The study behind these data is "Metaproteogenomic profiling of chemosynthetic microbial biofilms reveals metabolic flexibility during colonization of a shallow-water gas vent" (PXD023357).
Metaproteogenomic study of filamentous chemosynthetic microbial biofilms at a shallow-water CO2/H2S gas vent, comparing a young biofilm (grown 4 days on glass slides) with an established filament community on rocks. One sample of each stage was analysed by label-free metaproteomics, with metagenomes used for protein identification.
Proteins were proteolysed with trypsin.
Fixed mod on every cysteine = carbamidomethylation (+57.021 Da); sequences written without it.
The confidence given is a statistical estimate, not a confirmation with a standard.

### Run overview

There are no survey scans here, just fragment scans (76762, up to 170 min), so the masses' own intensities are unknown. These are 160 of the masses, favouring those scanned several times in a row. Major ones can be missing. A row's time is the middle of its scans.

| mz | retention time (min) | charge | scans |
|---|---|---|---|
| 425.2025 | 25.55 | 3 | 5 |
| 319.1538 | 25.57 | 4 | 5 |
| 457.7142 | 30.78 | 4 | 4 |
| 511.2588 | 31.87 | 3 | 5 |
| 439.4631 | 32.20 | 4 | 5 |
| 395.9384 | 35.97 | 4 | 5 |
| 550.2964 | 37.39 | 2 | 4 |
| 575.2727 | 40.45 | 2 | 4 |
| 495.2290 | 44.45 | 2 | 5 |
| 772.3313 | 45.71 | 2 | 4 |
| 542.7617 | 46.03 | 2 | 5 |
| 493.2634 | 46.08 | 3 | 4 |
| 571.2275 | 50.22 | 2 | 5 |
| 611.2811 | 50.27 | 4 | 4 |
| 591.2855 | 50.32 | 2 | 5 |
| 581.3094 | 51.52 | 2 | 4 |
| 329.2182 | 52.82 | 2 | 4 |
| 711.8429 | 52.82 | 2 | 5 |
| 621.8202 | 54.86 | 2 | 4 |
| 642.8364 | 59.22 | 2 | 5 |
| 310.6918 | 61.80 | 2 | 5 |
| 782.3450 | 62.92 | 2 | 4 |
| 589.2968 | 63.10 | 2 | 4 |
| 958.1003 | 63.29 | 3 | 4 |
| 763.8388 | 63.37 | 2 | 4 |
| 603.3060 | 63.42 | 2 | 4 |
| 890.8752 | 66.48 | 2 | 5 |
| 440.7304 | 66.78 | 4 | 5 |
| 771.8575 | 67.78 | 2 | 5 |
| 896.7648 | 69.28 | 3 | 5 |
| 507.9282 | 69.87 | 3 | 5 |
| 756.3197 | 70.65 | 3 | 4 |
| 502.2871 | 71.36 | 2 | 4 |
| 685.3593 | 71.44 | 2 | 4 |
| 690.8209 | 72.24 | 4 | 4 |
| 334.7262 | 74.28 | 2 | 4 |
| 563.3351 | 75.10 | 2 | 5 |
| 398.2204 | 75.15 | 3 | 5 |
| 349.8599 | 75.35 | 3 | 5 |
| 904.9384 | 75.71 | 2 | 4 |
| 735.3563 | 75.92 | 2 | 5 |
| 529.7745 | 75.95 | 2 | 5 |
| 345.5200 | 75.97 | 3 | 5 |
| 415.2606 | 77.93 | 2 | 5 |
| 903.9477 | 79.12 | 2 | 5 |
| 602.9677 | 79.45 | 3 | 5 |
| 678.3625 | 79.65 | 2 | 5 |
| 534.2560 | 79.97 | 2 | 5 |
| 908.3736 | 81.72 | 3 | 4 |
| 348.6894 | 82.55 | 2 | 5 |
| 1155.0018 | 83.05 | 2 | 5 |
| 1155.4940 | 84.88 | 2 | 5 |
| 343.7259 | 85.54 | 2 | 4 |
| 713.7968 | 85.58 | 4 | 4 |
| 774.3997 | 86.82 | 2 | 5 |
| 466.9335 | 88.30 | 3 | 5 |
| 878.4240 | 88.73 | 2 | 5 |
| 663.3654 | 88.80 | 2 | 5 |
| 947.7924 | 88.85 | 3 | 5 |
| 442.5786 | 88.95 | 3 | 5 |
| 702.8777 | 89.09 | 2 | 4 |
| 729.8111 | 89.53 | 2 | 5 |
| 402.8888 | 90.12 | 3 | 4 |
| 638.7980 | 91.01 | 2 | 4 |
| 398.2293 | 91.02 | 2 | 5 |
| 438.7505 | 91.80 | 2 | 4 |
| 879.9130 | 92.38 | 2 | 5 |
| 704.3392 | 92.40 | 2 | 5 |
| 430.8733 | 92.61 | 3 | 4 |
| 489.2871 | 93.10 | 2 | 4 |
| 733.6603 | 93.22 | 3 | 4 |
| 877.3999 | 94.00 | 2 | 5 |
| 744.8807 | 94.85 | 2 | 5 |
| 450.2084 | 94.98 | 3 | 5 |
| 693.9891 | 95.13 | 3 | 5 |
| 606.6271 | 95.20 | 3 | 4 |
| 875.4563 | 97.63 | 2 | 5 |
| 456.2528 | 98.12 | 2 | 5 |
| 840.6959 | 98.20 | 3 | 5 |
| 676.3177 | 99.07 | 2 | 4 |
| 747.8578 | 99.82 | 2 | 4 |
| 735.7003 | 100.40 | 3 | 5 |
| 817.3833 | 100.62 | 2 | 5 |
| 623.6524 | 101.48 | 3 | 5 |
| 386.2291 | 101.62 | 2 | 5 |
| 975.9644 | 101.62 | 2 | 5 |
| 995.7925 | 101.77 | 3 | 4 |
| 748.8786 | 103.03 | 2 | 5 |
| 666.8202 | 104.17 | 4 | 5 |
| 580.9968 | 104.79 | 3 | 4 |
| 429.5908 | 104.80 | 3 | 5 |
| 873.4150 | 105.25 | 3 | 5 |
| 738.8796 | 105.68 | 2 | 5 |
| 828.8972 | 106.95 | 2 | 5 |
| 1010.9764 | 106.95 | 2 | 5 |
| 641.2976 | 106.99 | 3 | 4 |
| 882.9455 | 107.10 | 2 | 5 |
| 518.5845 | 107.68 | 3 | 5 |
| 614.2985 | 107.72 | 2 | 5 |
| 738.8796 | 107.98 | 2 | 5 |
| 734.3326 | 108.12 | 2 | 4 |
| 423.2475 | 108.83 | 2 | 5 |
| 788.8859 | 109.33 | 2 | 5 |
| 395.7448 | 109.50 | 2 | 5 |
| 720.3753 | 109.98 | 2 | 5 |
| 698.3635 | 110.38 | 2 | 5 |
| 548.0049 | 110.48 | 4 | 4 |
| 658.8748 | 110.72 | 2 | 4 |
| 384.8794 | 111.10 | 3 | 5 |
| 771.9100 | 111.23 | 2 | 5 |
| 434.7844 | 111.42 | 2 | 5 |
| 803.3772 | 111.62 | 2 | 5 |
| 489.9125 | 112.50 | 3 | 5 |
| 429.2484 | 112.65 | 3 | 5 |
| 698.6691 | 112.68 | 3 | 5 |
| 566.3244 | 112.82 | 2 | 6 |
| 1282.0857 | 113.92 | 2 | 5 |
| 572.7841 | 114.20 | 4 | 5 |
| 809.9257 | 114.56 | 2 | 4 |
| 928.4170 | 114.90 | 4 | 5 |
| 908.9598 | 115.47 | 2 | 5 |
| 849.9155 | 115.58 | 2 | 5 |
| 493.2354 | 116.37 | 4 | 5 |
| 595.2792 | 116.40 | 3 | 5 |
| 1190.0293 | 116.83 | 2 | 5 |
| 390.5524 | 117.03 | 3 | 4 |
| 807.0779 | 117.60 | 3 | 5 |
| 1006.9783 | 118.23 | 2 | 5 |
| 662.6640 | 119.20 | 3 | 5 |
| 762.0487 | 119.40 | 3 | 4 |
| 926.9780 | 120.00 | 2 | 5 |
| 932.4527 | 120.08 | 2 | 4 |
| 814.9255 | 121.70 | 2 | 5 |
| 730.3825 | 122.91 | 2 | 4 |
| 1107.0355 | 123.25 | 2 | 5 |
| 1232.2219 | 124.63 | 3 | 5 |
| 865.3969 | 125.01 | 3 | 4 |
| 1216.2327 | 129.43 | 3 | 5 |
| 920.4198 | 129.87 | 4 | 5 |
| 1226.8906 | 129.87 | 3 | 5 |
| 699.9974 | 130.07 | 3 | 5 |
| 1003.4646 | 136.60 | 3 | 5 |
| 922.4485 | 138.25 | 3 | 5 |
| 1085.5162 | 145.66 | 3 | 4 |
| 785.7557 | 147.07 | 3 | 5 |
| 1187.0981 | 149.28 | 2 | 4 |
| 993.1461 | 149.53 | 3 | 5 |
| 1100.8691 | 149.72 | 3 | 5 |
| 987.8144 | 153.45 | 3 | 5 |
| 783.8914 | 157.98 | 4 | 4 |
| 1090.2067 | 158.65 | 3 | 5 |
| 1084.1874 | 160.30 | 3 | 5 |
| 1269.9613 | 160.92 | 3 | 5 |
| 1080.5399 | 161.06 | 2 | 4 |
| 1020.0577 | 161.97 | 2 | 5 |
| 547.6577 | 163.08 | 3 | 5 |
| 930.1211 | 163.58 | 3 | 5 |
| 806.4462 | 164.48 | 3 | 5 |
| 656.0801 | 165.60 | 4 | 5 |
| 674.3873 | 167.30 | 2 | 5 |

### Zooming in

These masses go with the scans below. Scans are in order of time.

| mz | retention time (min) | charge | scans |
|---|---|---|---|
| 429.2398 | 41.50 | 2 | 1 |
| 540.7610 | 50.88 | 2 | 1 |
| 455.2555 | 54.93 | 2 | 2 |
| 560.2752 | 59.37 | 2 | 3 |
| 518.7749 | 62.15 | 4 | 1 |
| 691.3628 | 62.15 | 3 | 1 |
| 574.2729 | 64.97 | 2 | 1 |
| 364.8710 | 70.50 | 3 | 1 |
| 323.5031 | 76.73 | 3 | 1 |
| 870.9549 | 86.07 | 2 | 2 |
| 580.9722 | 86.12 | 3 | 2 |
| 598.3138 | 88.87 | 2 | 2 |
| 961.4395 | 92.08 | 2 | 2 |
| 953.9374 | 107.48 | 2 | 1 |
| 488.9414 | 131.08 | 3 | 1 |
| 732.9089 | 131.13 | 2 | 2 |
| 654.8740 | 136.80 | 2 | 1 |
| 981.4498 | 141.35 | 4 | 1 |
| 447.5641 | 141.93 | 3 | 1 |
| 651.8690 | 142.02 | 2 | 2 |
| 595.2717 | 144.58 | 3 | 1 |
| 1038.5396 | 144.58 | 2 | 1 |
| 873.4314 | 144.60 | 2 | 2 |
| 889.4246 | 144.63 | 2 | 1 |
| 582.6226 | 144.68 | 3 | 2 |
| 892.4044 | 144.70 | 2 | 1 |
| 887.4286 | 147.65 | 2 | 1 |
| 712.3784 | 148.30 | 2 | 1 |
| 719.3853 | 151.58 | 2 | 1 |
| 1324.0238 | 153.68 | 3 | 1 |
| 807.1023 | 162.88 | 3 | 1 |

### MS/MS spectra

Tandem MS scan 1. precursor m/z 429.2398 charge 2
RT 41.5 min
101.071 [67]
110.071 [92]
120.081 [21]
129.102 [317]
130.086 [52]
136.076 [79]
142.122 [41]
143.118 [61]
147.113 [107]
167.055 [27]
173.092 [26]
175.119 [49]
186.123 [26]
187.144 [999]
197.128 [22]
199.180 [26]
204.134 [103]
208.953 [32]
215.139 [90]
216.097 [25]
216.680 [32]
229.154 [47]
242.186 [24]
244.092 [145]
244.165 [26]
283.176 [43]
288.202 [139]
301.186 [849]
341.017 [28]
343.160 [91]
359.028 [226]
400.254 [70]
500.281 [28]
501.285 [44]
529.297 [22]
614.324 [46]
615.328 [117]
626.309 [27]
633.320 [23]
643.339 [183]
What each peak is:
mz,ion
147.113,y1 +K
204.134,y2 +G
301.186,y3 +P
400.254,y4 +V
529.297,y5 +E
643.339,y6 +N
215.139,b2 +TI
129.102,y1-H2O
130.086,y1-NH3
186.123,y2-H2O
283.176,y3-H2O
626.309,y6-NH3
197.128,b2-H2O
187.144,a2
216.097,internal-NE-CO
244.092,internal-NE
343.160,internal-NEV
Candidate: TINEVPGK (prob. 50%) or TLNEVPGK (prob. 50%)

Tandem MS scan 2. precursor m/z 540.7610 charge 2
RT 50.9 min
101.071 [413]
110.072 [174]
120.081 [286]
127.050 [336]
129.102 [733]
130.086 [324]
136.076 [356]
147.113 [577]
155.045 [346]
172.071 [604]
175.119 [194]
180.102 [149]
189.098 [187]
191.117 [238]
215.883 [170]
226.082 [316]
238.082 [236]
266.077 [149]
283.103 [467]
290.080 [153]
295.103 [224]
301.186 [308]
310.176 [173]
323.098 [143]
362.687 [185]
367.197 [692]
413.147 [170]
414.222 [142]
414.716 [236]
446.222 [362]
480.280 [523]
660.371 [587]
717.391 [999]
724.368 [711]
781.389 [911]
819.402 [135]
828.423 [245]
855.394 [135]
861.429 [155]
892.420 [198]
What each peak is:
mz,ion
147.113,y1 +K
310.176,y2 +Y
367.197,y3 +G
480.280,y4 +L
724.368,y6 +PM[+15.9949]
362.687,y6++
781.389,y7 +G
172.071,b2 +GN
129.102,y1-H2O
130.086,y1-NH3
660.371,y6-CH4SO
717.391,y7-CH4SO
892.420,y8-NH3
155.045,b2-NH3
283.103,b3-NH3
101.071,Imm-Q
136.076,Imm-Y
Candidate: GNQGPM[+15.9949]LGYK (prob. 99%)

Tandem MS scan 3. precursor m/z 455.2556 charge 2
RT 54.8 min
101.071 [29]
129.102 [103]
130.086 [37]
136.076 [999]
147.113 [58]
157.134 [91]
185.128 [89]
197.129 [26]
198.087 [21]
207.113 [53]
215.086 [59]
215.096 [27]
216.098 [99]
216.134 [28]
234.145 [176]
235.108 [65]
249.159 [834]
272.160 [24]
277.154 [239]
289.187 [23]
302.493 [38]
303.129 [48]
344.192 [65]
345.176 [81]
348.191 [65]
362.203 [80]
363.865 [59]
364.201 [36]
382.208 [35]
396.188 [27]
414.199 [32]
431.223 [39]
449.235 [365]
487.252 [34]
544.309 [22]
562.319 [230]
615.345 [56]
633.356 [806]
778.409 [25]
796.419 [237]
What each peak is:
mz,ion
147.113,y1 +K
234.145,y2 +S
362.203,y3 +Q
449.235,y4 +S
562.319,y5 +L
633.356,y6 +A
796.419,y7 +Y
277.154,b2 +LY
348.191,b3 +A
129.102,y1-H2O
130.086,y1-NH3
216.134,y2-H2O
344.192,y3-H2O
345.176,y3-NH3
431.223,y4-H2O
544.309,y5-H2O
615.345,y6-H2O
778.409,y7-H2O
249.159,a2
157.134,internal-AL-CO
185.128,internal-AL
198.087,internal-SQ-H2O
207.113,internal-YA-CO
216.098,internal-SQ
235.108,internal-YA
272.160,internal-ALS
303.129,internal-SQS
101.071,Imm-Q
136.076,Imm-Y
Candidate: LYALSQSK (prob. 99%)

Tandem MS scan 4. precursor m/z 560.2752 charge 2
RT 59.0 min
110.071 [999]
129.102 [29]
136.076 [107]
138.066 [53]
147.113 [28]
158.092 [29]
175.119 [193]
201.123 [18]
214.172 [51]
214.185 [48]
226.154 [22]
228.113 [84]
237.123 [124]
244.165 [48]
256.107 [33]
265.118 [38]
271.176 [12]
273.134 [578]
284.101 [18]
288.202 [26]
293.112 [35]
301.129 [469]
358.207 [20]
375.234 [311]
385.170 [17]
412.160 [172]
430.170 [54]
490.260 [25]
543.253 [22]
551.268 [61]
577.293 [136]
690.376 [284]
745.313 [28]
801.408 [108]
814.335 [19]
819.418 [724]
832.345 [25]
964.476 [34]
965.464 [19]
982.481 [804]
What each peak is:
mz,ion
175.119,y1 +R
288.202,y2 +I
375.234,y3 +S
490.260,y4 +D
577.293,y5 +S
690.376,y6 +L
819.418,y7 +E
982.481,y8 +Y
301.129,b2 +HY
430.170,b3 +E
543.253,b4 +L
745.313,b6 +SD
832.345,b7 +S
158.092,y1-NH3
271.176,y2-NH3
358.207,y3-NH3
237.123,y4-NH3++
801.408,y7-H2O
964.476,y8-H2O
412.160,b3-H2O
814.335,b7-H2O
273.134,a2
551.268,precursor-H2O++
201.123,internal-LS
265.118,internal-YE-CO
293.112,internal-YE
110.071,Imm-H
136.076,Imm-Y
Candidate: HYELSDSIR (prob. 99%)

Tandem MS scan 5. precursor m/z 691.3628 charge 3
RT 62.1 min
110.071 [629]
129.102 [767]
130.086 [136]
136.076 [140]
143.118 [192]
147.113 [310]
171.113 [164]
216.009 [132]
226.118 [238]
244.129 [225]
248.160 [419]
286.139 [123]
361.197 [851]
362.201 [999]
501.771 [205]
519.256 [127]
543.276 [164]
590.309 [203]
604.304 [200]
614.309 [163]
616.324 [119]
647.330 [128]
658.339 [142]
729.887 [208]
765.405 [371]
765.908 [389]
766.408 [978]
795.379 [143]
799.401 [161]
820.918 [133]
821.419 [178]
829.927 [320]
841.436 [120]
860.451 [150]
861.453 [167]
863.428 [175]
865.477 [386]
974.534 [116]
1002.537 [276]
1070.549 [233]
What each peak is:
mz,ion
147.113,y1 +K
248.160,y2 +T
766.408,y7
865.477,y8 +V
1002.537,y9 +H
501.771,y9++
616.324,y11++ +TQ
729.887,y14++ +GGI
765.405,y15++ +A
829.927,y16++ +E
658.339,y19+++ +ADK
171.113,b2 +VA
286.139,b3 +D
543.276,b5 +KE
614.309,b6 +A
841.436,b9 +GGI
1070.549,b11 +TQ
604.304,b12++ +H
799.401,b16++
863.428,b17++ +Q
129.102,y1-H2O
130.086,y1-NH3
820.918,y16-H2O++
821.419,y16-NH3++
143.118,a2
244.129,internal-DK
110.071,Imm-H
136.076,Imm-Y
765.908,y15++ M+1
Candidate: VADKEAGGITQHVGAYQVTK (prob. 99%)

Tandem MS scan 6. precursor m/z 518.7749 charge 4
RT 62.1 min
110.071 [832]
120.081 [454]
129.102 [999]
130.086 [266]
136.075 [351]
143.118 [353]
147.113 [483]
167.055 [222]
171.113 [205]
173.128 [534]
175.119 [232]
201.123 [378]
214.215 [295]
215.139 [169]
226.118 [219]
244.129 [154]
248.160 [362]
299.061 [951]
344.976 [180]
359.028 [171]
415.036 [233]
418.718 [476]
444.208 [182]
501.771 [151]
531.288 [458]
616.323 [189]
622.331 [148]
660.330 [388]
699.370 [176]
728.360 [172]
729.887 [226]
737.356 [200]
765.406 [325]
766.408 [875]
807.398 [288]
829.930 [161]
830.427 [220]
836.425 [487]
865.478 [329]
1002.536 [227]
Same neutral mass as scan 5, at another charge and at about the same time. The peaks in common include that scan's y7, y8, y9, y9++, y11++, y14++, y15++ and y16++.
What each peak is:
mz,ion
147.113,y1 +K
248.160,y2 +T
766.408,y7
865.478,y8 +V
1002.536,y9 +H
501.771,y9++
616.323,y11++ +TQ
729.887,y14++ +GGI
765.406,y15++ +A
829.930,y16++ +E
171.113,b2 +VA
728.360,b8
129.102,y1-H2O
130.086,y1-NH3
143.118,a2
173.128,internal-VT-CO
201.123,internal-VT
215.139,internal-IT
244.129,internal-DK
444.208,internal-ADKE
110.071,Imm-H
136.075,Imm-Y
830.427,y16++ M+1
Candidate: VADKEAGGITQHVGAYQVTK (prob. 99%)

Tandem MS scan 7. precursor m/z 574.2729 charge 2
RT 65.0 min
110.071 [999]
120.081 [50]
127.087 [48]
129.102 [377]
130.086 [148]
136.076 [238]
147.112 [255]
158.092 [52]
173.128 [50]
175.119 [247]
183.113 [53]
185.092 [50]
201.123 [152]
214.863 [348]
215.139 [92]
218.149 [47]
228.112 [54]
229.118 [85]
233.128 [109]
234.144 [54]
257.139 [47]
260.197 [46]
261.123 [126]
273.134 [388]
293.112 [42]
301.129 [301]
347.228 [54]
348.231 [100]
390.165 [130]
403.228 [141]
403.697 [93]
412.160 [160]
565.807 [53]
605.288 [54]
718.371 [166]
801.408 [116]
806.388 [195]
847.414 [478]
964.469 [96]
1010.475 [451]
Relative to scan 4, the neutral mass is about 28.00 Da heavier. Shared peaks include scan 4's b2 and y1. Shifted by that mass: that scan's y3 to 403.228, y5 to 605.288, y6 to 718.371, y7 to 847.414, y8 to 1010.475.
What each peak is:
mz,ion
175.119,y1 +R
403.228,y3 +S[+27.9949]I
605.288,y5 +SD
718.371,y6 +L
847.414,y7 +E
1010.475,y8 +Y
301.129,b2 +HY
158.092,y1-NH3
412.160,b3-H2O
273.134,a2
173.128,internal-LS-CO
183.113,internal-LS-H2O
201.123,internal-LS
229.118,internal-S[+27.9949]I
293.112,internal-YE
110.071,Imm-H
136.076,Imm-Y
Candidate: HYELSDS[+27.9949]IR (prob. 85%) or none of these (prob. 15%)

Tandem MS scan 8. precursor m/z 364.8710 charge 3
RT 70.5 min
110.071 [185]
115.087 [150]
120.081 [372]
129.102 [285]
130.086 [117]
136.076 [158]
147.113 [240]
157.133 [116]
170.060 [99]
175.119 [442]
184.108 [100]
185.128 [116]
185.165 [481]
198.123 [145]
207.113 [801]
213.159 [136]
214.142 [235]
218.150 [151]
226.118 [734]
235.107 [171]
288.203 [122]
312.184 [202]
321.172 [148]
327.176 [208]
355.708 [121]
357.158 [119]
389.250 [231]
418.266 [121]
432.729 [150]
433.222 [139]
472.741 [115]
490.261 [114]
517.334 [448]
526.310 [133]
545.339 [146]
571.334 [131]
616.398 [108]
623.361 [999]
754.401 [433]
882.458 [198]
What each peak is:
mz,ion
175.119,y1 +R
288.203,y2 +L
389.250,y3 +T
526.310,y4 +H
623.361,y5 +P
312.184,y5++
754.401,y6 +M
882.458,y7 +Q
490.261,y8++ +P
327.176,y8+++
432.729,y7-H2O++
433.222,y7-NH3++
357.158,internal-PQM
110.071,Imm-H
Candidate: IPQMPHTLR (prob. 99%)

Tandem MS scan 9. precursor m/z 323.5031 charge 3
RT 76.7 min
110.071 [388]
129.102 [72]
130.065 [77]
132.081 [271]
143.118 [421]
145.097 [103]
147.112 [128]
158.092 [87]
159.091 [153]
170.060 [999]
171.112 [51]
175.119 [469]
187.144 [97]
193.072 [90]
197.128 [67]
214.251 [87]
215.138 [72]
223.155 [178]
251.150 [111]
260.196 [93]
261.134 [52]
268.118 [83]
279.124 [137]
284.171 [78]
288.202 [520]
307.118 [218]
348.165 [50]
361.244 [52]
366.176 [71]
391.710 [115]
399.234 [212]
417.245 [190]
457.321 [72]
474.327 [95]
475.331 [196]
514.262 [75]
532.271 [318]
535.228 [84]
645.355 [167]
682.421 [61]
What each peak is:
mz,ion
175.119,y1 +R
288.202,y2 +I
417.245,y3 +E
532.271,y4 +D
645.355,y5 +I
391.710,y6++ +H
158.092,y1-NH3
399.234,y3-H2O
514.262,y4-H2O
366.176,internal-HID
110.071,Imm-H
159.091,Imm-W
Candidate: WHIDEIR (prob. 99%)

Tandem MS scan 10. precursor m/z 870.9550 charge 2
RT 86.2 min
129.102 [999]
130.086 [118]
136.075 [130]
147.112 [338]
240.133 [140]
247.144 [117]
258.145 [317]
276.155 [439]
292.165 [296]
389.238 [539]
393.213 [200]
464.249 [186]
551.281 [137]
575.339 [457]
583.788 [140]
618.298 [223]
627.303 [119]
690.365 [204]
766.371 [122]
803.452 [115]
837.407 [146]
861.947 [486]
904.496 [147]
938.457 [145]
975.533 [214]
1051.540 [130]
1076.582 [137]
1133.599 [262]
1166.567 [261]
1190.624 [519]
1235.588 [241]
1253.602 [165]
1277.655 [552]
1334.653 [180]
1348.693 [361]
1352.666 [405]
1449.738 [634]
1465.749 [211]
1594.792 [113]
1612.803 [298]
What each peak is:
mz,ion
147.112,y1 +K
276.155,y2 +E
389.238,y3 +I
575.339,y5 +SV
690.365,y6 +D
803.452,y7 +L
904.496,y8 +T
975.533,y9 +A
1076.582,y10 +T
1133.599,y11 +G
1190.624,y12 +G
1277.655,y13 +S
1348.693,y14 +A
1449.738,y15 +T
1612.803,y16 +Y
292.165,b2 +KY
393.213,b3 +T
464.249,b4 +A
551.281,b5 +S
766.371,b8 +GGT
837.407,b9 +A
938.457,b10 +T
1051.540,b11 +L
1166.567,b12 +D
583.788,b12++
1253.602,b13 +S
627.303,b13++
1352.666,b14 +V
1465.749,b15 +I
1594.792,b16 +E
129.102,y1-H2O
130.086,y1-NH3
258.145,y2-H2O
1235.588,b13-H2O
618.298,b13-H2O++
1334.653,b14-H2O
861.947,precursor-H2O++
136.075,Imm-Y
Candidate: KYTASGGTATLDSVIEK (prob. 99%)

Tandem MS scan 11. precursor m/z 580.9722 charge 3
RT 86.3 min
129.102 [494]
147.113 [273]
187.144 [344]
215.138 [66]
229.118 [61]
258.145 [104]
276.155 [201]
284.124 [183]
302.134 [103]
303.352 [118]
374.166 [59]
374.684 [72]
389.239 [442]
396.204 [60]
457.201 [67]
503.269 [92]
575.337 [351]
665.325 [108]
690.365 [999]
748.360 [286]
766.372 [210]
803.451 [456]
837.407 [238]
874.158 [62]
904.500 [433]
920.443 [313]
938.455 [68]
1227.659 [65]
The same neutral mass as scan 10, at another charge and at about the same time. The peaks in common include that scan's b10, y1, y2, y3, y5, y6, y7 and y8.
What each peak is:
mz,ion
147.113,y1 +K
276.155,y2 +E
389.239,y3 +I
575.337,y5 +SV
690.365,y6 +D
803.451,y7 +L
904.500,y8 +T
665.325,b7
766.372,b8 +T
837.407,b9 +A
938.455,b10 +T
129.102,y1-H2O
258.145,y2-H2O
748.360,b8-H2O
374.684,b8-H2O++
920.443,b10-H2O
187.144,internal-TL-CO
215.138,internal-TL
229.118,internal-LD
284.124,internal-DSV-H2O
302.134,internal-DSV
Candidate: KYTASGGTATLDSVIEK (prob. 99%)

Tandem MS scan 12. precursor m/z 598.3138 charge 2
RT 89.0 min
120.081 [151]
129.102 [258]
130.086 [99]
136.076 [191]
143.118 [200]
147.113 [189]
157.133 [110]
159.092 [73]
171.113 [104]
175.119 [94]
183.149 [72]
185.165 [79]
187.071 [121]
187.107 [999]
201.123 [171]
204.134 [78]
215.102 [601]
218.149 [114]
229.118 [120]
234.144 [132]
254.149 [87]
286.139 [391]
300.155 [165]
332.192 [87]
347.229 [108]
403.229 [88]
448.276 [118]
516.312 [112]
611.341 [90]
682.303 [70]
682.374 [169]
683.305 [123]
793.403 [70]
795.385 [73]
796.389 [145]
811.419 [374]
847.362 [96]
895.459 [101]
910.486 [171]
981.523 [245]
What each peak is:
mz,ion
147.113,y1 +K
234.144,y2 +S
347.229,y3 +L
448.276,y4 +T
682.374,y6 +SF
811.419,y7 +E
910.486,y8 +V
981.523,y9 +A
215.102,b2 +DV
286.139,b3 +A
129.102,y1-H2O
130.086,y1-NH3
793.403,y7-H2O
187.107,a2
143.118,internal-VA-CO
171.113,internal-VA
201.123,internal-LS
229.118,internal-VE
300.155,internal-AVE
120.081,Imm-F
Candidate: DVAVESFTLSK (prob. 65%) or DVAVEAYTLSK (prob. 25%)

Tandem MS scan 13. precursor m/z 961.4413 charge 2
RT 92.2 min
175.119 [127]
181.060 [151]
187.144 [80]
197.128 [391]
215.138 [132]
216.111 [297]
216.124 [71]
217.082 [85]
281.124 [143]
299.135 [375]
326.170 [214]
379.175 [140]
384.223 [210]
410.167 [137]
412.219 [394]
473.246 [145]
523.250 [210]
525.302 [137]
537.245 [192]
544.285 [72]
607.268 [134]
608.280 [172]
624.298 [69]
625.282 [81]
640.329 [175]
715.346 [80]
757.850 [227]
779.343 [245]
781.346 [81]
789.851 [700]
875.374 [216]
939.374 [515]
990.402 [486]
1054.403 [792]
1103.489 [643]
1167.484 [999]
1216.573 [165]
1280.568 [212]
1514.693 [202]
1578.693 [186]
What each peak is:
mz,ion
175.119,y1 +R
379.175,y3 +GM[+15.9949]
537.245,y5 +GT
608.280,y6 +A
779.343,y8 +GN
939.374,y9 +C
1054.403,y10 +D
1167.484,y11 +L
1280.568,y12 +I
1578.693,y15 +PSN
789.851,y15++
215.138,b2 +LT
473.246,y5-CH4SO
544.285,y6-CH4SO
715.346,y8-CH4SO
875.374,y9-CH4SO
990.402,y10-CH4SO
1103.489,y11-CH4SO
1216.573,y12-CH4SO
1514.693,y15-CH4SO
757.850,y15-CH4SO++
197.128,b2-H2O
326.170,b3-H2O
624.298,b6-H2O
625.282,b6-NH3
187.144,a2
281.124,internal-PSN-H2O
299.135,internal-PSN
412.219,internal-PSNI
525.302,internal-PSNIL
640.329,internal-PSNILD
Candidate: LTEPSNILDCGNAGTGM[+15.9949]R (prob. 99%)

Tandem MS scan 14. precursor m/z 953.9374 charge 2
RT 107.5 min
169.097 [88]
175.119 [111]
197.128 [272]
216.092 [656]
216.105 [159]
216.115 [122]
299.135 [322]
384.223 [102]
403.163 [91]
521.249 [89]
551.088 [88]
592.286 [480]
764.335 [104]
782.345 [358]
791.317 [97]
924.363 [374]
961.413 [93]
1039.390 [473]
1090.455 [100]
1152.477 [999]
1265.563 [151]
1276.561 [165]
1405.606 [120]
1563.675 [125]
Relative to scan 13, this peptide measures about 15.01 Da lighter. Shared peaks include scan 13's y1. Shifted by that mass: that scan's y8 to 764.335, y9 to 924.363, y10 to 1039.390, y11 to 1152.477, y12 to 1265.563.
What each peak is:
mz,ion
175.119,y1 +R
521.249,y5
592.286,y6 +A
764.335,y8 +GN[+0.9840]
924.363,y9 +C
1039.390,y10 +D
1152.477,y11 +L
1265.563,y12 +I
1563.675,y15 +PSN
782.345,y15++
197.128,b2-H2O
299.135,internal-PSN
Candidate: LTEPSNILDCGN[+0.9840]AGTGMR (prob. 99%)

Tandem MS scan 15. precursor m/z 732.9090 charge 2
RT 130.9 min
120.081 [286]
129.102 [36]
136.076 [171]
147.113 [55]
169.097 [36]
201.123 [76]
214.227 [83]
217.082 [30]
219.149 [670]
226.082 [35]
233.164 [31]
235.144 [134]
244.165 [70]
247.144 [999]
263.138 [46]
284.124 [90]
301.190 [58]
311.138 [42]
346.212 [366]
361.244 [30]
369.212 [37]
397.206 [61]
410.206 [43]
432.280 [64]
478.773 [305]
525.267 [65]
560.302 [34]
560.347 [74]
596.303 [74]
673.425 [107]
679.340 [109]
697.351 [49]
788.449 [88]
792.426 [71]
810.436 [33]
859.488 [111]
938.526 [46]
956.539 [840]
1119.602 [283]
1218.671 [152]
What each peak is:
mz,ion
147.113,y1 +K
361.244,y3 +TI
432.280,y4 +A
673.425,y6 +IQ
788.449,y7 +D
859.488,y8 +A
956.539,y9 +P
478.773,y9++
1119.602,y10 +Y
560.302,y10++
1218.671,y11 +V
247.144,b2 +FV
346.212,b3 +V
129.102,y1-H2O
938.526,y9-H2O
219.149,a2
169.097,internal-PA
235.144,internal-VY-CO
263.138,internal-VY
284.124,internal-PAD
397.206,internal-PADI
525.267,internal-PADIQ
596.303,internal-PADIQA
120.081,Imm-F
136.076,Imm-Y
Candidate: FVVYPADIQATIK (prob. 99%)

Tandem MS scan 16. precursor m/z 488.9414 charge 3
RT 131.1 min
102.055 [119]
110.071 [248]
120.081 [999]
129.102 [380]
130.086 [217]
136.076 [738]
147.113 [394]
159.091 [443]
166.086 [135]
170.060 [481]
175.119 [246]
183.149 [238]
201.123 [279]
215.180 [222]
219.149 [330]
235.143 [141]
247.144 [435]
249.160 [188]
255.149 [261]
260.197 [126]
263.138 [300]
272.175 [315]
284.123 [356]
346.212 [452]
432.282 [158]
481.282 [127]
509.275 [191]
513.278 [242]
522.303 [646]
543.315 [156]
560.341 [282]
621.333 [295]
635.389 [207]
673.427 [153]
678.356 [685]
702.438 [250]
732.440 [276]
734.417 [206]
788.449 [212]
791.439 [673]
The same neutral mass as scan 15, at another charge and at about the same time. Recurring here: that scan's b2, b3, y1, y4, y6 and y7.
What each peak is:
mz,ion
147.113,y1 +K
260.197,y2 +I
432.282,y4 +AT
560.341,y5 +Q
673.427,y6 +I
788.449,y7 +D
247.144,b2 +FV
346.212,b3 +V
509.275,b4 +Y
129.102,y1-H2O
130.086,y1-NH3
543.315,y5-NH3
219.149,a2
481.282,a4
284.123,internal-PAD
120.081,Imm-F
136.076,Imm-Y
Candidate: FVVYPADIQATIK (prob. 99%)

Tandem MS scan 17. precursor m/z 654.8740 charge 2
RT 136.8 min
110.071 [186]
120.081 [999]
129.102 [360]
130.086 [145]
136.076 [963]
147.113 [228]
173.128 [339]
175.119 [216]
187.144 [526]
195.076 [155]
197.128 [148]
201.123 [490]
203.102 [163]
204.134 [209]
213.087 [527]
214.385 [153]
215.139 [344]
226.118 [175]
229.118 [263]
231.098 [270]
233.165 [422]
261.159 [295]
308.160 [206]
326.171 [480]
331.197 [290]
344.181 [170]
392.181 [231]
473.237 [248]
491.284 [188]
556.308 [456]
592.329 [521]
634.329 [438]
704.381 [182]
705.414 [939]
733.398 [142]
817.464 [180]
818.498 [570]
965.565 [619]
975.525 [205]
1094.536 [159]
What each peak is:
mz,ion
147.113,y1 +K
204.134,y2 +G
491.284,y5 +SSL
592.329,y6 +T
705.414,y7 +I
818.498,y8 +I
965.565,y9 +F
231.098,b2 +ET
344.181,b3 +I
129.102,y1-H2O
130.086,y1-NH3
213.087,b2-H2O
326.171,b3-H2O
473.237,b4-H2O
203.102,a2
173.128,internal-SL-CO
187.144,internal-TI-CO
197.128,internal-TI-H2O
201.123,internal-SL
215.139,internal-TI
233.165,internal-IF-CO
261.159,internal-IF
120.081,Imm-F
Candidate: ETIFIITSSLGK (prob. 99%)

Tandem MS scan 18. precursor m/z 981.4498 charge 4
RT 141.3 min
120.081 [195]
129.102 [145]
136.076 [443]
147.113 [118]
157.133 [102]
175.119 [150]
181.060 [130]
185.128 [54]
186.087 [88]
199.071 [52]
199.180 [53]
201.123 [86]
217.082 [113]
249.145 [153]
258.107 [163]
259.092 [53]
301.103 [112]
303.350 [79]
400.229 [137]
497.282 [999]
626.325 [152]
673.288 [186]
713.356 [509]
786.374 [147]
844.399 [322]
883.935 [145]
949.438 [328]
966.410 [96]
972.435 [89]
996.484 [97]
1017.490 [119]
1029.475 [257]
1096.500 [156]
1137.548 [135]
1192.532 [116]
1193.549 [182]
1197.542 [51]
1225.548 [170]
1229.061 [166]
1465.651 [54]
What each peak is:
mz,ion
175.119,y1 +R
400.229,y4 +PGA
497.282,y5 +P
249.145,y5++
626.325,y6 +E
713.356,y7 +S
844.399,y8 +M
1029.475,y10 +GQ
1192.532,y11 +Y
1465.651,y13 +LC
996.484,y18++
673.288,b6
786.374,b7 +L
949.438,b8 +Y
1096.500,b9 +F
1225.548,b10 +E
1193.549,b20++
1229.061,b21++ +A
1137.548,y21-H2O++
157.133,internal-AL-CO
185.128,internal-AL
186.087,internal-GQ
199.071,internal-ES-H2O
217.082,internal-ES
259.092,internal-EE
120.081,Imm-F
136.076,Imm-Y
Candidate: TREGNDLYFEM[+15.9949]EESNVLDKVALCYGQMSEPPGAR as its M+1 isotope (prob. 90%)

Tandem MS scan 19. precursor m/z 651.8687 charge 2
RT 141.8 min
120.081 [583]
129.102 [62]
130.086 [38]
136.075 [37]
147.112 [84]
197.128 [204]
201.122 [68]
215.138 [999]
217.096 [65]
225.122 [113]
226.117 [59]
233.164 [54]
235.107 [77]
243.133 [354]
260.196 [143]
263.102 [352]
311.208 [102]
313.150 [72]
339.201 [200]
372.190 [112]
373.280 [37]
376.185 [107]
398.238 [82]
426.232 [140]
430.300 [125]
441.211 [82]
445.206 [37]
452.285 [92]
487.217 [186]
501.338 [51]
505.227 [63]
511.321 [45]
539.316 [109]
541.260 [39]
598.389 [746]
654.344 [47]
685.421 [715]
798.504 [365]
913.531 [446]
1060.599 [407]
What each peak is:
mz,ion
147.112,y1 +K
260.196,y2 +I
373.280,y3 +I
430.300,y4 +G
501.338,y5 +A
598.389,y6 +P
685.421,y7 +S
798.504,y8 +L
913.531,y9 +D
1060.599,y10 +F
243.133,b2 +EL
505.227,b4 +FD
129.102,y1-H2O
130.086,y1-NH3
225.122,b2-H2O
372.190,b3-H2O
487.217,b4-H2O
215.138,a2
201.122,internal-LS
226.117,internal-PAG
235.107,internal-FD-CO
263.102,internal-FD
313.150,internal-SPAG
339.201,internal-PAGI
376.185,internal-LFD
452.285,internal-PAGII
120.081,Imm-F
Candidate: ELFDLSPAGIIK (prob. 99%)

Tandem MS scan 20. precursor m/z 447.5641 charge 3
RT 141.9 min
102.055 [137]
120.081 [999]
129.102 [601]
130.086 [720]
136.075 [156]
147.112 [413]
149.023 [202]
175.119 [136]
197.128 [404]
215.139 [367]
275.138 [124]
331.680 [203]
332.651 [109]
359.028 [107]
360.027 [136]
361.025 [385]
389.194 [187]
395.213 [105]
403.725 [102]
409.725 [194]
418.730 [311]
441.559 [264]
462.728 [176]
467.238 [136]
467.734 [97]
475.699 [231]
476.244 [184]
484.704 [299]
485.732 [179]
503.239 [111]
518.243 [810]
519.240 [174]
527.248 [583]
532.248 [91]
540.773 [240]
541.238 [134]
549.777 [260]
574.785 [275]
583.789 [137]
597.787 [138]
What each peak is:
mz,ion
147.112,y1 +K
476.244,y9++
549.777,y10++ +F
129.102,y1-H2O
130.086,y1-NH3
467.238,y9-H2O++
467.734,y9-NH3++
540.773,y10-H2O++
102.055,a1
215.139,a2
441.559,precursor-H2O+++
120.081,Imm-F
Candidate: ELFDLSPAGIIK and a calcium ion in place of two protons (+37.947 Da), position not fixed by the fragments (prob. 35%) or none of these (prob. 65%)

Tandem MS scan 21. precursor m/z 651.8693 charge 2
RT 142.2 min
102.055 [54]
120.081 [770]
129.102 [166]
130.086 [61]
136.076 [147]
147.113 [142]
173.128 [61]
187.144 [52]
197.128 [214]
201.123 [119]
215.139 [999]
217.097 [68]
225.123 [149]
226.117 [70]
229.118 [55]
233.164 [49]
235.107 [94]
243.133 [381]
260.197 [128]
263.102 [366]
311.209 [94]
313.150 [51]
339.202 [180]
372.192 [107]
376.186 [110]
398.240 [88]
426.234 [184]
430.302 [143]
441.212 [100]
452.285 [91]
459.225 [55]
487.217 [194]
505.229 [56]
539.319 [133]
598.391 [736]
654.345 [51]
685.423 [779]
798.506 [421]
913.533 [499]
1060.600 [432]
Same precursor as scan 19 and at about the same time. Shared peaks include that scan's y1, y2, y4, y6, y7, y8, y9 and y10.
What each peak is:
mz,ion
147.113,y1 +K
260.197,y2 +I
430.302,y4 +GI
598.391,y6 +PA
685.423,y7 +S
798.506,y8 +L
913.533,y9 +D
1060.600,y10 +F
243.133,b2 +EL
505.229,b4 +FD
129.102,y1-H2O
130.086,y1-NH3
225.123,b2-H2O
372.192,b3-H2O
487.217,b4-H2O
102.055,a1
215.139,a2
173.128,internal-LS-CO
201.123,internal-LS
226.117,internal-PAG
229.118,internal-DL
235.107,internal-FD-CO
263.102,internal-FD
313.150,internal-SPAG
339.202,internal-PAGI
376.186,internal-LFD
452.285,internal-PAGII
120.081,Imm-F
Candidate: ELFDLSPAGIIK (prob. 99%)

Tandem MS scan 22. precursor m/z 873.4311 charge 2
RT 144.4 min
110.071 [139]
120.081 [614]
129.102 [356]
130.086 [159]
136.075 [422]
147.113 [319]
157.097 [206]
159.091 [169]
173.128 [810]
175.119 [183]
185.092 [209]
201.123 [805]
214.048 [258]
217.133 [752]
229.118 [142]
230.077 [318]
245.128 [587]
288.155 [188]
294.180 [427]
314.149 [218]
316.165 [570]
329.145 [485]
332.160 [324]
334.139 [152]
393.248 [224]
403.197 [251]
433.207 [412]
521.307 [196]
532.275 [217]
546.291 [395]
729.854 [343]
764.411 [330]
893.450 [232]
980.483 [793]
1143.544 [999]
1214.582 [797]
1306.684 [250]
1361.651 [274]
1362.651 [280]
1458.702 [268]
What each peak is:
mz,ion
147.113,y1 +K
294.180,y2 +F
393.248,y3 +V
521.307,y4 +Q
764.411,y6 +GW
893.450,y7 +E
980.483,y8 +S
1143.544,y9 +Y
1214.582,y10 +A
1361.651,y11 +F
1458.702,y12 +P
729.854,y12++
201.123,b2 +SL
288.155,b3 +S
532.275,b5 +PF
129.102,y1-H2O
130.086,y1-NH3
173.128,a2
157.097,internal-SP-CO
185.092,internal-SP
217.133,internal-PF-CO
245.128,internal-PF
314.149,internal-SPF-H2O
316.165,internal-PFA
332.160,internal-SPF
403.197,internal-SPFA
120.081,Imm-F
136.075,Imm-Y
159.091,Imm-W
1362.651,y11 M+1
Candidate: SLSPFAYSEGWQVFK (prob. 99%)

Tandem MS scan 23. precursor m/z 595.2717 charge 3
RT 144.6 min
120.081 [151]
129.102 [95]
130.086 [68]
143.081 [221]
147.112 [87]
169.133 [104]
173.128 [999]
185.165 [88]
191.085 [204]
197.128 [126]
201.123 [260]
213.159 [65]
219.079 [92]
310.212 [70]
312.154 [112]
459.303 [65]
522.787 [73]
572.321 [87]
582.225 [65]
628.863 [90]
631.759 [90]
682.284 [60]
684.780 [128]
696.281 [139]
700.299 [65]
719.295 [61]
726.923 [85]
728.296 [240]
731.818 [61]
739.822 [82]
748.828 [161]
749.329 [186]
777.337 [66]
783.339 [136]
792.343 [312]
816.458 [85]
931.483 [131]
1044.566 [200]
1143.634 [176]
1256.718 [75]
What each peak is:
mz,ion
147.112,y1 +K
197.128,y3++ +VF
700.299,y11++
748.828,y12++ +P
792.343,y13++ +S
201.123,b2 +SL
129.102,y1-H2O
130.086,y1-NH3
739.822,y12-H2O++
783.339,y13-H2O++
173.128,a2
120.081,Imm-F
749.329,y12++ M+1
Candidate: SLSPFAYSEGWQVFK with a calcium ion in place of two protons (+37.947 Da) (unlocalised) (prob. 40%) or none of these (prob. 60%)

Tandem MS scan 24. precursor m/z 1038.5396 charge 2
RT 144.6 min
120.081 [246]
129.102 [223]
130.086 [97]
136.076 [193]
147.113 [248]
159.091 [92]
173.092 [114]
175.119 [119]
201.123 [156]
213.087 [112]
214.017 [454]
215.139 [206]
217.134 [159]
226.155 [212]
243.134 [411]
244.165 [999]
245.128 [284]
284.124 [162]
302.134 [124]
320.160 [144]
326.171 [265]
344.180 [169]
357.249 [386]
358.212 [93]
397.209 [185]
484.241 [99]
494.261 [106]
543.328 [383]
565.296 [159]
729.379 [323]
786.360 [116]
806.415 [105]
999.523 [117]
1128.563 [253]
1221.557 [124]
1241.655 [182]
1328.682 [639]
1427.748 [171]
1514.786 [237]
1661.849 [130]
What each peak is:
mz,ion
147.113,y1 +K
244.165,y2 +P
357.249,y3 +L
543.328,y4 +W
999.523,y8
1128.563,y9 +E
1241.655,y10 +L
1328.682,y11 +S
1427.748,y12 +V
1514.786,y13 +S
1661.849,y14 +F
243.134,b2 +IE
344.180,b3 +T
129.102,y1-H2O
130.086,y1-NH3
226.155,y2-H2O
326.171,b3-H2O
397.209,b4-H2O
215.139,a2
173.092,internal-TA
201.123,internal-SL
284.124,internal-ETA-H2O
302.134,internal-ETA
320.160,internal-TAF
120.081,Imm-F
159.091,Imm-W
Candidate: IETAFSVSLEDNQVWLPK (prob. 99%)

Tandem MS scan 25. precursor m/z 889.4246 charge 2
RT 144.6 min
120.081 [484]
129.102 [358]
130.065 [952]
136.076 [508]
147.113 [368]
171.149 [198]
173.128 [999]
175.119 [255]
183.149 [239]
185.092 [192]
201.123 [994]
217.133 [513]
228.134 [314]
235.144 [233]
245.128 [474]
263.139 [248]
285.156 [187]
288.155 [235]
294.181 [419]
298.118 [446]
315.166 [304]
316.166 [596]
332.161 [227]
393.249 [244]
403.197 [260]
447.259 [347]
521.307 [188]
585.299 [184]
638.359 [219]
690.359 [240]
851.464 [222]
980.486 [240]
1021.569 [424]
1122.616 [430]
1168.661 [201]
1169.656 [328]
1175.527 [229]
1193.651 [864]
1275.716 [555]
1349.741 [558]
What each peak is:
mz,ion
147.113,y1 +K
294.181,y2 +F
393.249,y3 +V
521.307,y4 +Q
1175.527,y9
201.123,b2 +SL
288.155,b3 +S
129.102,y1-H2O
585.299,b6-H2O
173.128,a2
316.166,internal-PFA
332.161,internal-SPF
403.197,internal-SPFA
120.081,Imm-F
136.076,Imm-Y
Candidate: SLSPFAYSEGW[+31.9898]QVFK (prob. 30%) or none of these (prob. 70%)

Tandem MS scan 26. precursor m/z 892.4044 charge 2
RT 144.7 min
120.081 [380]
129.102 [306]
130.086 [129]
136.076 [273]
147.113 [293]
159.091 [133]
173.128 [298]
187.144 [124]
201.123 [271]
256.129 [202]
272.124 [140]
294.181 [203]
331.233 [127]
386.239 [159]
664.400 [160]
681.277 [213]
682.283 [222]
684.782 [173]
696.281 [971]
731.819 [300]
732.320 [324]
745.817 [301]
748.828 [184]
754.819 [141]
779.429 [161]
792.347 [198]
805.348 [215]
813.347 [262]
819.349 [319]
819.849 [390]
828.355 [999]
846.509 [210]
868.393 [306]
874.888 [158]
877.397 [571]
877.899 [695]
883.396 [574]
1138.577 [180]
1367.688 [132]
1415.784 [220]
What each peak is:
mz,ion
147.113,y1 +K
294.181,y2 +F
748.828,y12++
792.347,y13++ +S
201.123,b2 +SL
129.102,y1-H2O
130.086,y1-NH3
173.128,a2
883.396,precursor-H2O++
120.081,Imm-F
136.076,Imm-Y
159.091,Imm-W
Candidate: SLSPFAYSEGWQVFK + a calcium ion in place of two protons (+37.947 Da) (site open) (prob. 40%) or none of these (prob. 60%)

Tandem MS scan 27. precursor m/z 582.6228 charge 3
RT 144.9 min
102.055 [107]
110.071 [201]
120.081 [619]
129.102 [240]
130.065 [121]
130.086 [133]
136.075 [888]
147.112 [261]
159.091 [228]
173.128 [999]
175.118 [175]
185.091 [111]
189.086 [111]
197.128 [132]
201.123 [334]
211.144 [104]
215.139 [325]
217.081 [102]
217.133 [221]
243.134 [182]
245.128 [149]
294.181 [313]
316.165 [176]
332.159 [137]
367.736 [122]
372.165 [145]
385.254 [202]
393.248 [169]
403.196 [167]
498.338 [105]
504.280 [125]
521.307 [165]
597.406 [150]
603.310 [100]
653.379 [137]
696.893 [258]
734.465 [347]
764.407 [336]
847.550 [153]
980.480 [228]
The same neutral mass as scan 22, at another charge and at about the same time. Shared peaks include scan 22's b2, y1, y2, y3, y4, y6 and y8.
What each peak is:
mz,ion
147.112,y1 +K
294.181,y2 +F
393.248,y3 +V
197.128,y3++
521.307,y4 +Q
764.407,y6 +GW
980.480,y8 +SE
201.123,b2 +SL
603.310,b6
129.102,y1-H2O
130.086,y1-NH3
504.280,y4-NH3
173.128,a2
185.091,internal-SP
189.086,internal-SE-CO
217.081,internal-SE
217.133,internal-PF-CO
245.128,internal-PF
316.165,internal-PFA
332.159,internal-SPF
372.165,internal-GWQ
403.196,internal-SPFA
102.055,Imm-E
120.081,Imm-F
136.075,Imm-Y
159.091,Imm-W
Candidate: SLSPFAYSEGWQVFK (prob. 99%)

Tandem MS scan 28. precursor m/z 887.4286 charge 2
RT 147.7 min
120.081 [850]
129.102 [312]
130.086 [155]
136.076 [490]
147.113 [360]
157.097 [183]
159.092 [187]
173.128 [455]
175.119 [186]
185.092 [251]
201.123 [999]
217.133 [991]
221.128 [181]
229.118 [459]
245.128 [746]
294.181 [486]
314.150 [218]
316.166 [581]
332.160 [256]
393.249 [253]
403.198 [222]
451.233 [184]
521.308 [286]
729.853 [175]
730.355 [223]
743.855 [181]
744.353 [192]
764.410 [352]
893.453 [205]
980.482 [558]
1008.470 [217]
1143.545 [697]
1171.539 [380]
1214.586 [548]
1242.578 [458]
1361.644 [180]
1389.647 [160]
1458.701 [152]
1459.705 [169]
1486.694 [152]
What each peak is:
mz,ion
147.113,y1 +K
294.181,y2 +F
393.249,y3 +V
521.308,y4 +Q
764.410,y6 +GW
893.453,y7 +E
980.482,y8 +S
1143.545,y9 +Y
1214.586,y10 +A
1361.644,y11 +F
1458.701,y12 +P
729.853,y12++
229.118,b2 +S[+27.9949]L
129.102,y1-H2O
130.086,y1-NH3
201.123,a2
157.097,internal-SP-CO
185.092,internal-SP
217.133,internal-PF-CO
245.128,internal-PF
314.150,internal-SPF-H2O
316.166,internal-PFA
332.160,internal-SPF
403.198,internal-SPFA
120.081,Imm-F
136.076,Imm-Y
159.092,Imm-W
730.355,y12++ M+1
1459.705,y12 M+1
Candidate: S[+27.9949]LSPFAYSEGWQVFK (prob. 40%) or SLS[+27.9949]PFAYSEGWQVFK (prob. 35%) or SLSPFAYS[+27.9949]EGWQVFK (prob. 5%) or none of these (prob. 20%)

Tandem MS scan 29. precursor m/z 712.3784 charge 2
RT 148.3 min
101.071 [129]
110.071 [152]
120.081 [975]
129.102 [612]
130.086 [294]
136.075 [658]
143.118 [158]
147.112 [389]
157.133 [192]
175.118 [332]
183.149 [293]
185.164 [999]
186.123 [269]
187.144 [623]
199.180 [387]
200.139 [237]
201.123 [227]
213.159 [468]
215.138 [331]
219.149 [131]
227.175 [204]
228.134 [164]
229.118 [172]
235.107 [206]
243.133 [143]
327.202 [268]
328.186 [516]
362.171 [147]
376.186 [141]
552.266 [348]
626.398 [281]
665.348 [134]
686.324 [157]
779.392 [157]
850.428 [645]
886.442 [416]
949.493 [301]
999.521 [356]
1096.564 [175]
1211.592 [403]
What each peak is:
mz,ion
147.112,y1 +K
552.266,y4 +FEE
665.348,y5 +I
779.392,y6 +N
850.428,y7 +A
949.493,y8 +V
1096.564,y9 +F
1211.592,y10 +D
213.159,b2 +VL
328.186,b3 +D
129.102,y1-H2O
130.086,y1-NH3
185.164,a2
200.139,internal-NI-CO
201.123,internal-LD-CO
228.134,internal-NI
229.118,internal-LD
362.171,internal-DFV
376.186,internal-LDF
120.081,Imm-F
Candidate: VLDFVANIFEEK (prob. 99%)

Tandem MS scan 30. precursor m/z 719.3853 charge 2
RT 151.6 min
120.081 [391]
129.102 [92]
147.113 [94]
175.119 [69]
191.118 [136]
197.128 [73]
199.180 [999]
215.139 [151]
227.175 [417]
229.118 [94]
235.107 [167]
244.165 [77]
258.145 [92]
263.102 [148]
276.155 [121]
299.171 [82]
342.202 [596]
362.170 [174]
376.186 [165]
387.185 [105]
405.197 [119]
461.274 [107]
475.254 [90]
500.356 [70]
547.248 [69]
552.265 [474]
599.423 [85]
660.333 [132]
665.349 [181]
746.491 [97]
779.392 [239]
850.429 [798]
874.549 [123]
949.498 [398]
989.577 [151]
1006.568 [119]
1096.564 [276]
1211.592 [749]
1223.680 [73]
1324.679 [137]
What each peak is: none made
Candidate: no reliable match

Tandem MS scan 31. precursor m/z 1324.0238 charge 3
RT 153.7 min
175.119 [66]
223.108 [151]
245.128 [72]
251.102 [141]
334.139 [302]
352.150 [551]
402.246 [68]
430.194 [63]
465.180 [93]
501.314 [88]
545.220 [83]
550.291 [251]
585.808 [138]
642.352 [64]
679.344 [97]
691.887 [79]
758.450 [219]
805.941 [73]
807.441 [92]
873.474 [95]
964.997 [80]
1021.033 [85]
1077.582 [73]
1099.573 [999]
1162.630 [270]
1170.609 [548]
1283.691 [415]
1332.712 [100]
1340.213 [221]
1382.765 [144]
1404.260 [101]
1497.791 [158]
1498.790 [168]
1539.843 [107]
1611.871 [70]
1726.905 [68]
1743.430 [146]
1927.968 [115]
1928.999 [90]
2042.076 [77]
What each peak is:
mz,ion
679.344,y6
1927.968,y19
1021.033,y20++ +I
1077.582,y21++ +I
1726.905,y32++
1928.999,b17
964.997,b17++
2042.076,b18 +I
1332.712,y26-H2O++
Candidate: MAANEHRHVKLKPSDTIIISAHAIP[+15.9949]GNEGSVSSLMNK as its M+1 isotope (prob. 40%) or MAANEHRHVKLKPSDTIIISAHAIPGNEGSVSSLM[+15.9949]NK as its M+1 isotope (prob. 5%) or none of these (prob. 55%)

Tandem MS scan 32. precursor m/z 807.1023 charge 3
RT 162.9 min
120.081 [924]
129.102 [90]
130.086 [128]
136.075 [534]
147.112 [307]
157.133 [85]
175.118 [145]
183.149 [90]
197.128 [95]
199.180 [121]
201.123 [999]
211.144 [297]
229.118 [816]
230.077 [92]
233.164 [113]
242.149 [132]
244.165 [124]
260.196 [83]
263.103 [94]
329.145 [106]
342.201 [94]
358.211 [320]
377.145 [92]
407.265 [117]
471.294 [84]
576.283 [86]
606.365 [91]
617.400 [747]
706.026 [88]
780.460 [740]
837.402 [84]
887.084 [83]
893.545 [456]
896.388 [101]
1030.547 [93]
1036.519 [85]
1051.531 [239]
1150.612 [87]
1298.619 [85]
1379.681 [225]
What each peak is:
mz,ion
147.112,y1 +K
260.196,y2 +I
407.265,y3 +F
617.400,y5 +PL
780.460,y6 +Y
893.545,y7 +I
229.118,b2 +DL
342.201,b3 +L
837.402,b7
1051.531,b9 +LT
1150.612,b10 +V
1379.681,b12 +ND
129.102,y1-H2O
130.086,y1-NH3
1030.547,y17-H2O++
201.123,a2
183.149,internal-PL-CO
211.144,internal-PL
230.077,internal-ND
242.149,internal-LQ
263.103,internal-DF
329.145,internal-VND
358.211,internal-PLF
377.145,internal-NDF
471.294,internal-PLFI
120.081,Imm-F
136.075,Imm-Y
Candidate: DLLQETHLTVNDFIYPLFIK (prob. 99%)

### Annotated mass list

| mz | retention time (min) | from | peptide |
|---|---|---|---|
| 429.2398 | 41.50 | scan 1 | TINEVPGK (I or L uncertain) |
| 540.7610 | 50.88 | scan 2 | GNQGPM[+15.9949]LGYK |
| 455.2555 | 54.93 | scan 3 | LYALSQSK |
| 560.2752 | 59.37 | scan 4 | HYELSDSIR |
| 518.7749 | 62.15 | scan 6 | VADKEAGGITQHVGAYQVTK |
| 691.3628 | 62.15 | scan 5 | VADKEAGGITQHVGAYQVTK |
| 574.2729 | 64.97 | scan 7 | HYELSDS[+27.9949]IR |
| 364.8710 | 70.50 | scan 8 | IPQMPHTLR |
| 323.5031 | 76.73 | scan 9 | WHIDEIR |
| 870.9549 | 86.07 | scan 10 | KYTASGGTATLDSVIEK |
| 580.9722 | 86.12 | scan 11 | KYTASGGTATLDSVIEK |
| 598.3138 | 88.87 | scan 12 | DVAVESFTLSK (uncertain) |
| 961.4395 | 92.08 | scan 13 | LTEPSNILDCGNAGTGM[+15.9949]R |
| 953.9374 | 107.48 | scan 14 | LTEPSNILDCGN[+0.9840]AGTGMR |
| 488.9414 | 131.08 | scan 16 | FVVYPADIQATIK |
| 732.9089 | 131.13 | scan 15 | FVVYPADIQATIK |
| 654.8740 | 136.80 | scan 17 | ETIFIITSSLGK |
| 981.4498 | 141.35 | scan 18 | TREGNDLYFEM[+15.9949]EESNVLDKVALCYGQMSEPPGAR as its M+1 isotope |
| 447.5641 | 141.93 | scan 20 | ELFDLSPAGIIK and a calcium ion in place of two protons (+37.947 Da), position not fixed by the fragments (only a guess) |
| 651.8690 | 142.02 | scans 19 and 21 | ELFDLSPAGIIK |
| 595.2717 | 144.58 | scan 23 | SLSPFAYSEGWQVFK plus a calcium ion in place of two protons (+37.947 Da), site not determined (only a guess) |
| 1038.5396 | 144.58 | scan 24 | IETAFSVSLEDNQVWLPK |
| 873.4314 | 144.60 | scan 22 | SLSPFAYSEGWQVFK |
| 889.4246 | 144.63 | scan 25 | SLSPFAYSEGW[+31.9898]QVFK (only a guess) |
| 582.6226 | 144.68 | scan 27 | SLSPFAYSEGWQVFK |
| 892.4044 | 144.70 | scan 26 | SLSPFAYSEGWQVFK, carrying a calcium ion in place of two protons (+37.947 Da) at an undetermined site (only a guess) |
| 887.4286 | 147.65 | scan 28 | S[+27.9949]LSPFAYSEGWQVFK (site uncertain) |
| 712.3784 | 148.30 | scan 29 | VLDFVANIFEEK |
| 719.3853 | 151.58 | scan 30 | unassigned |
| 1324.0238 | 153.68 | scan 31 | MAANEHRHVKLKPSDTIIISAHAIP[+15.9949]GNEGSVSSLMNK as its M+1 isotope (only a guess) |
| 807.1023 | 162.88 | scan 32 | DLLQETHLTVNDFIYPLFIK |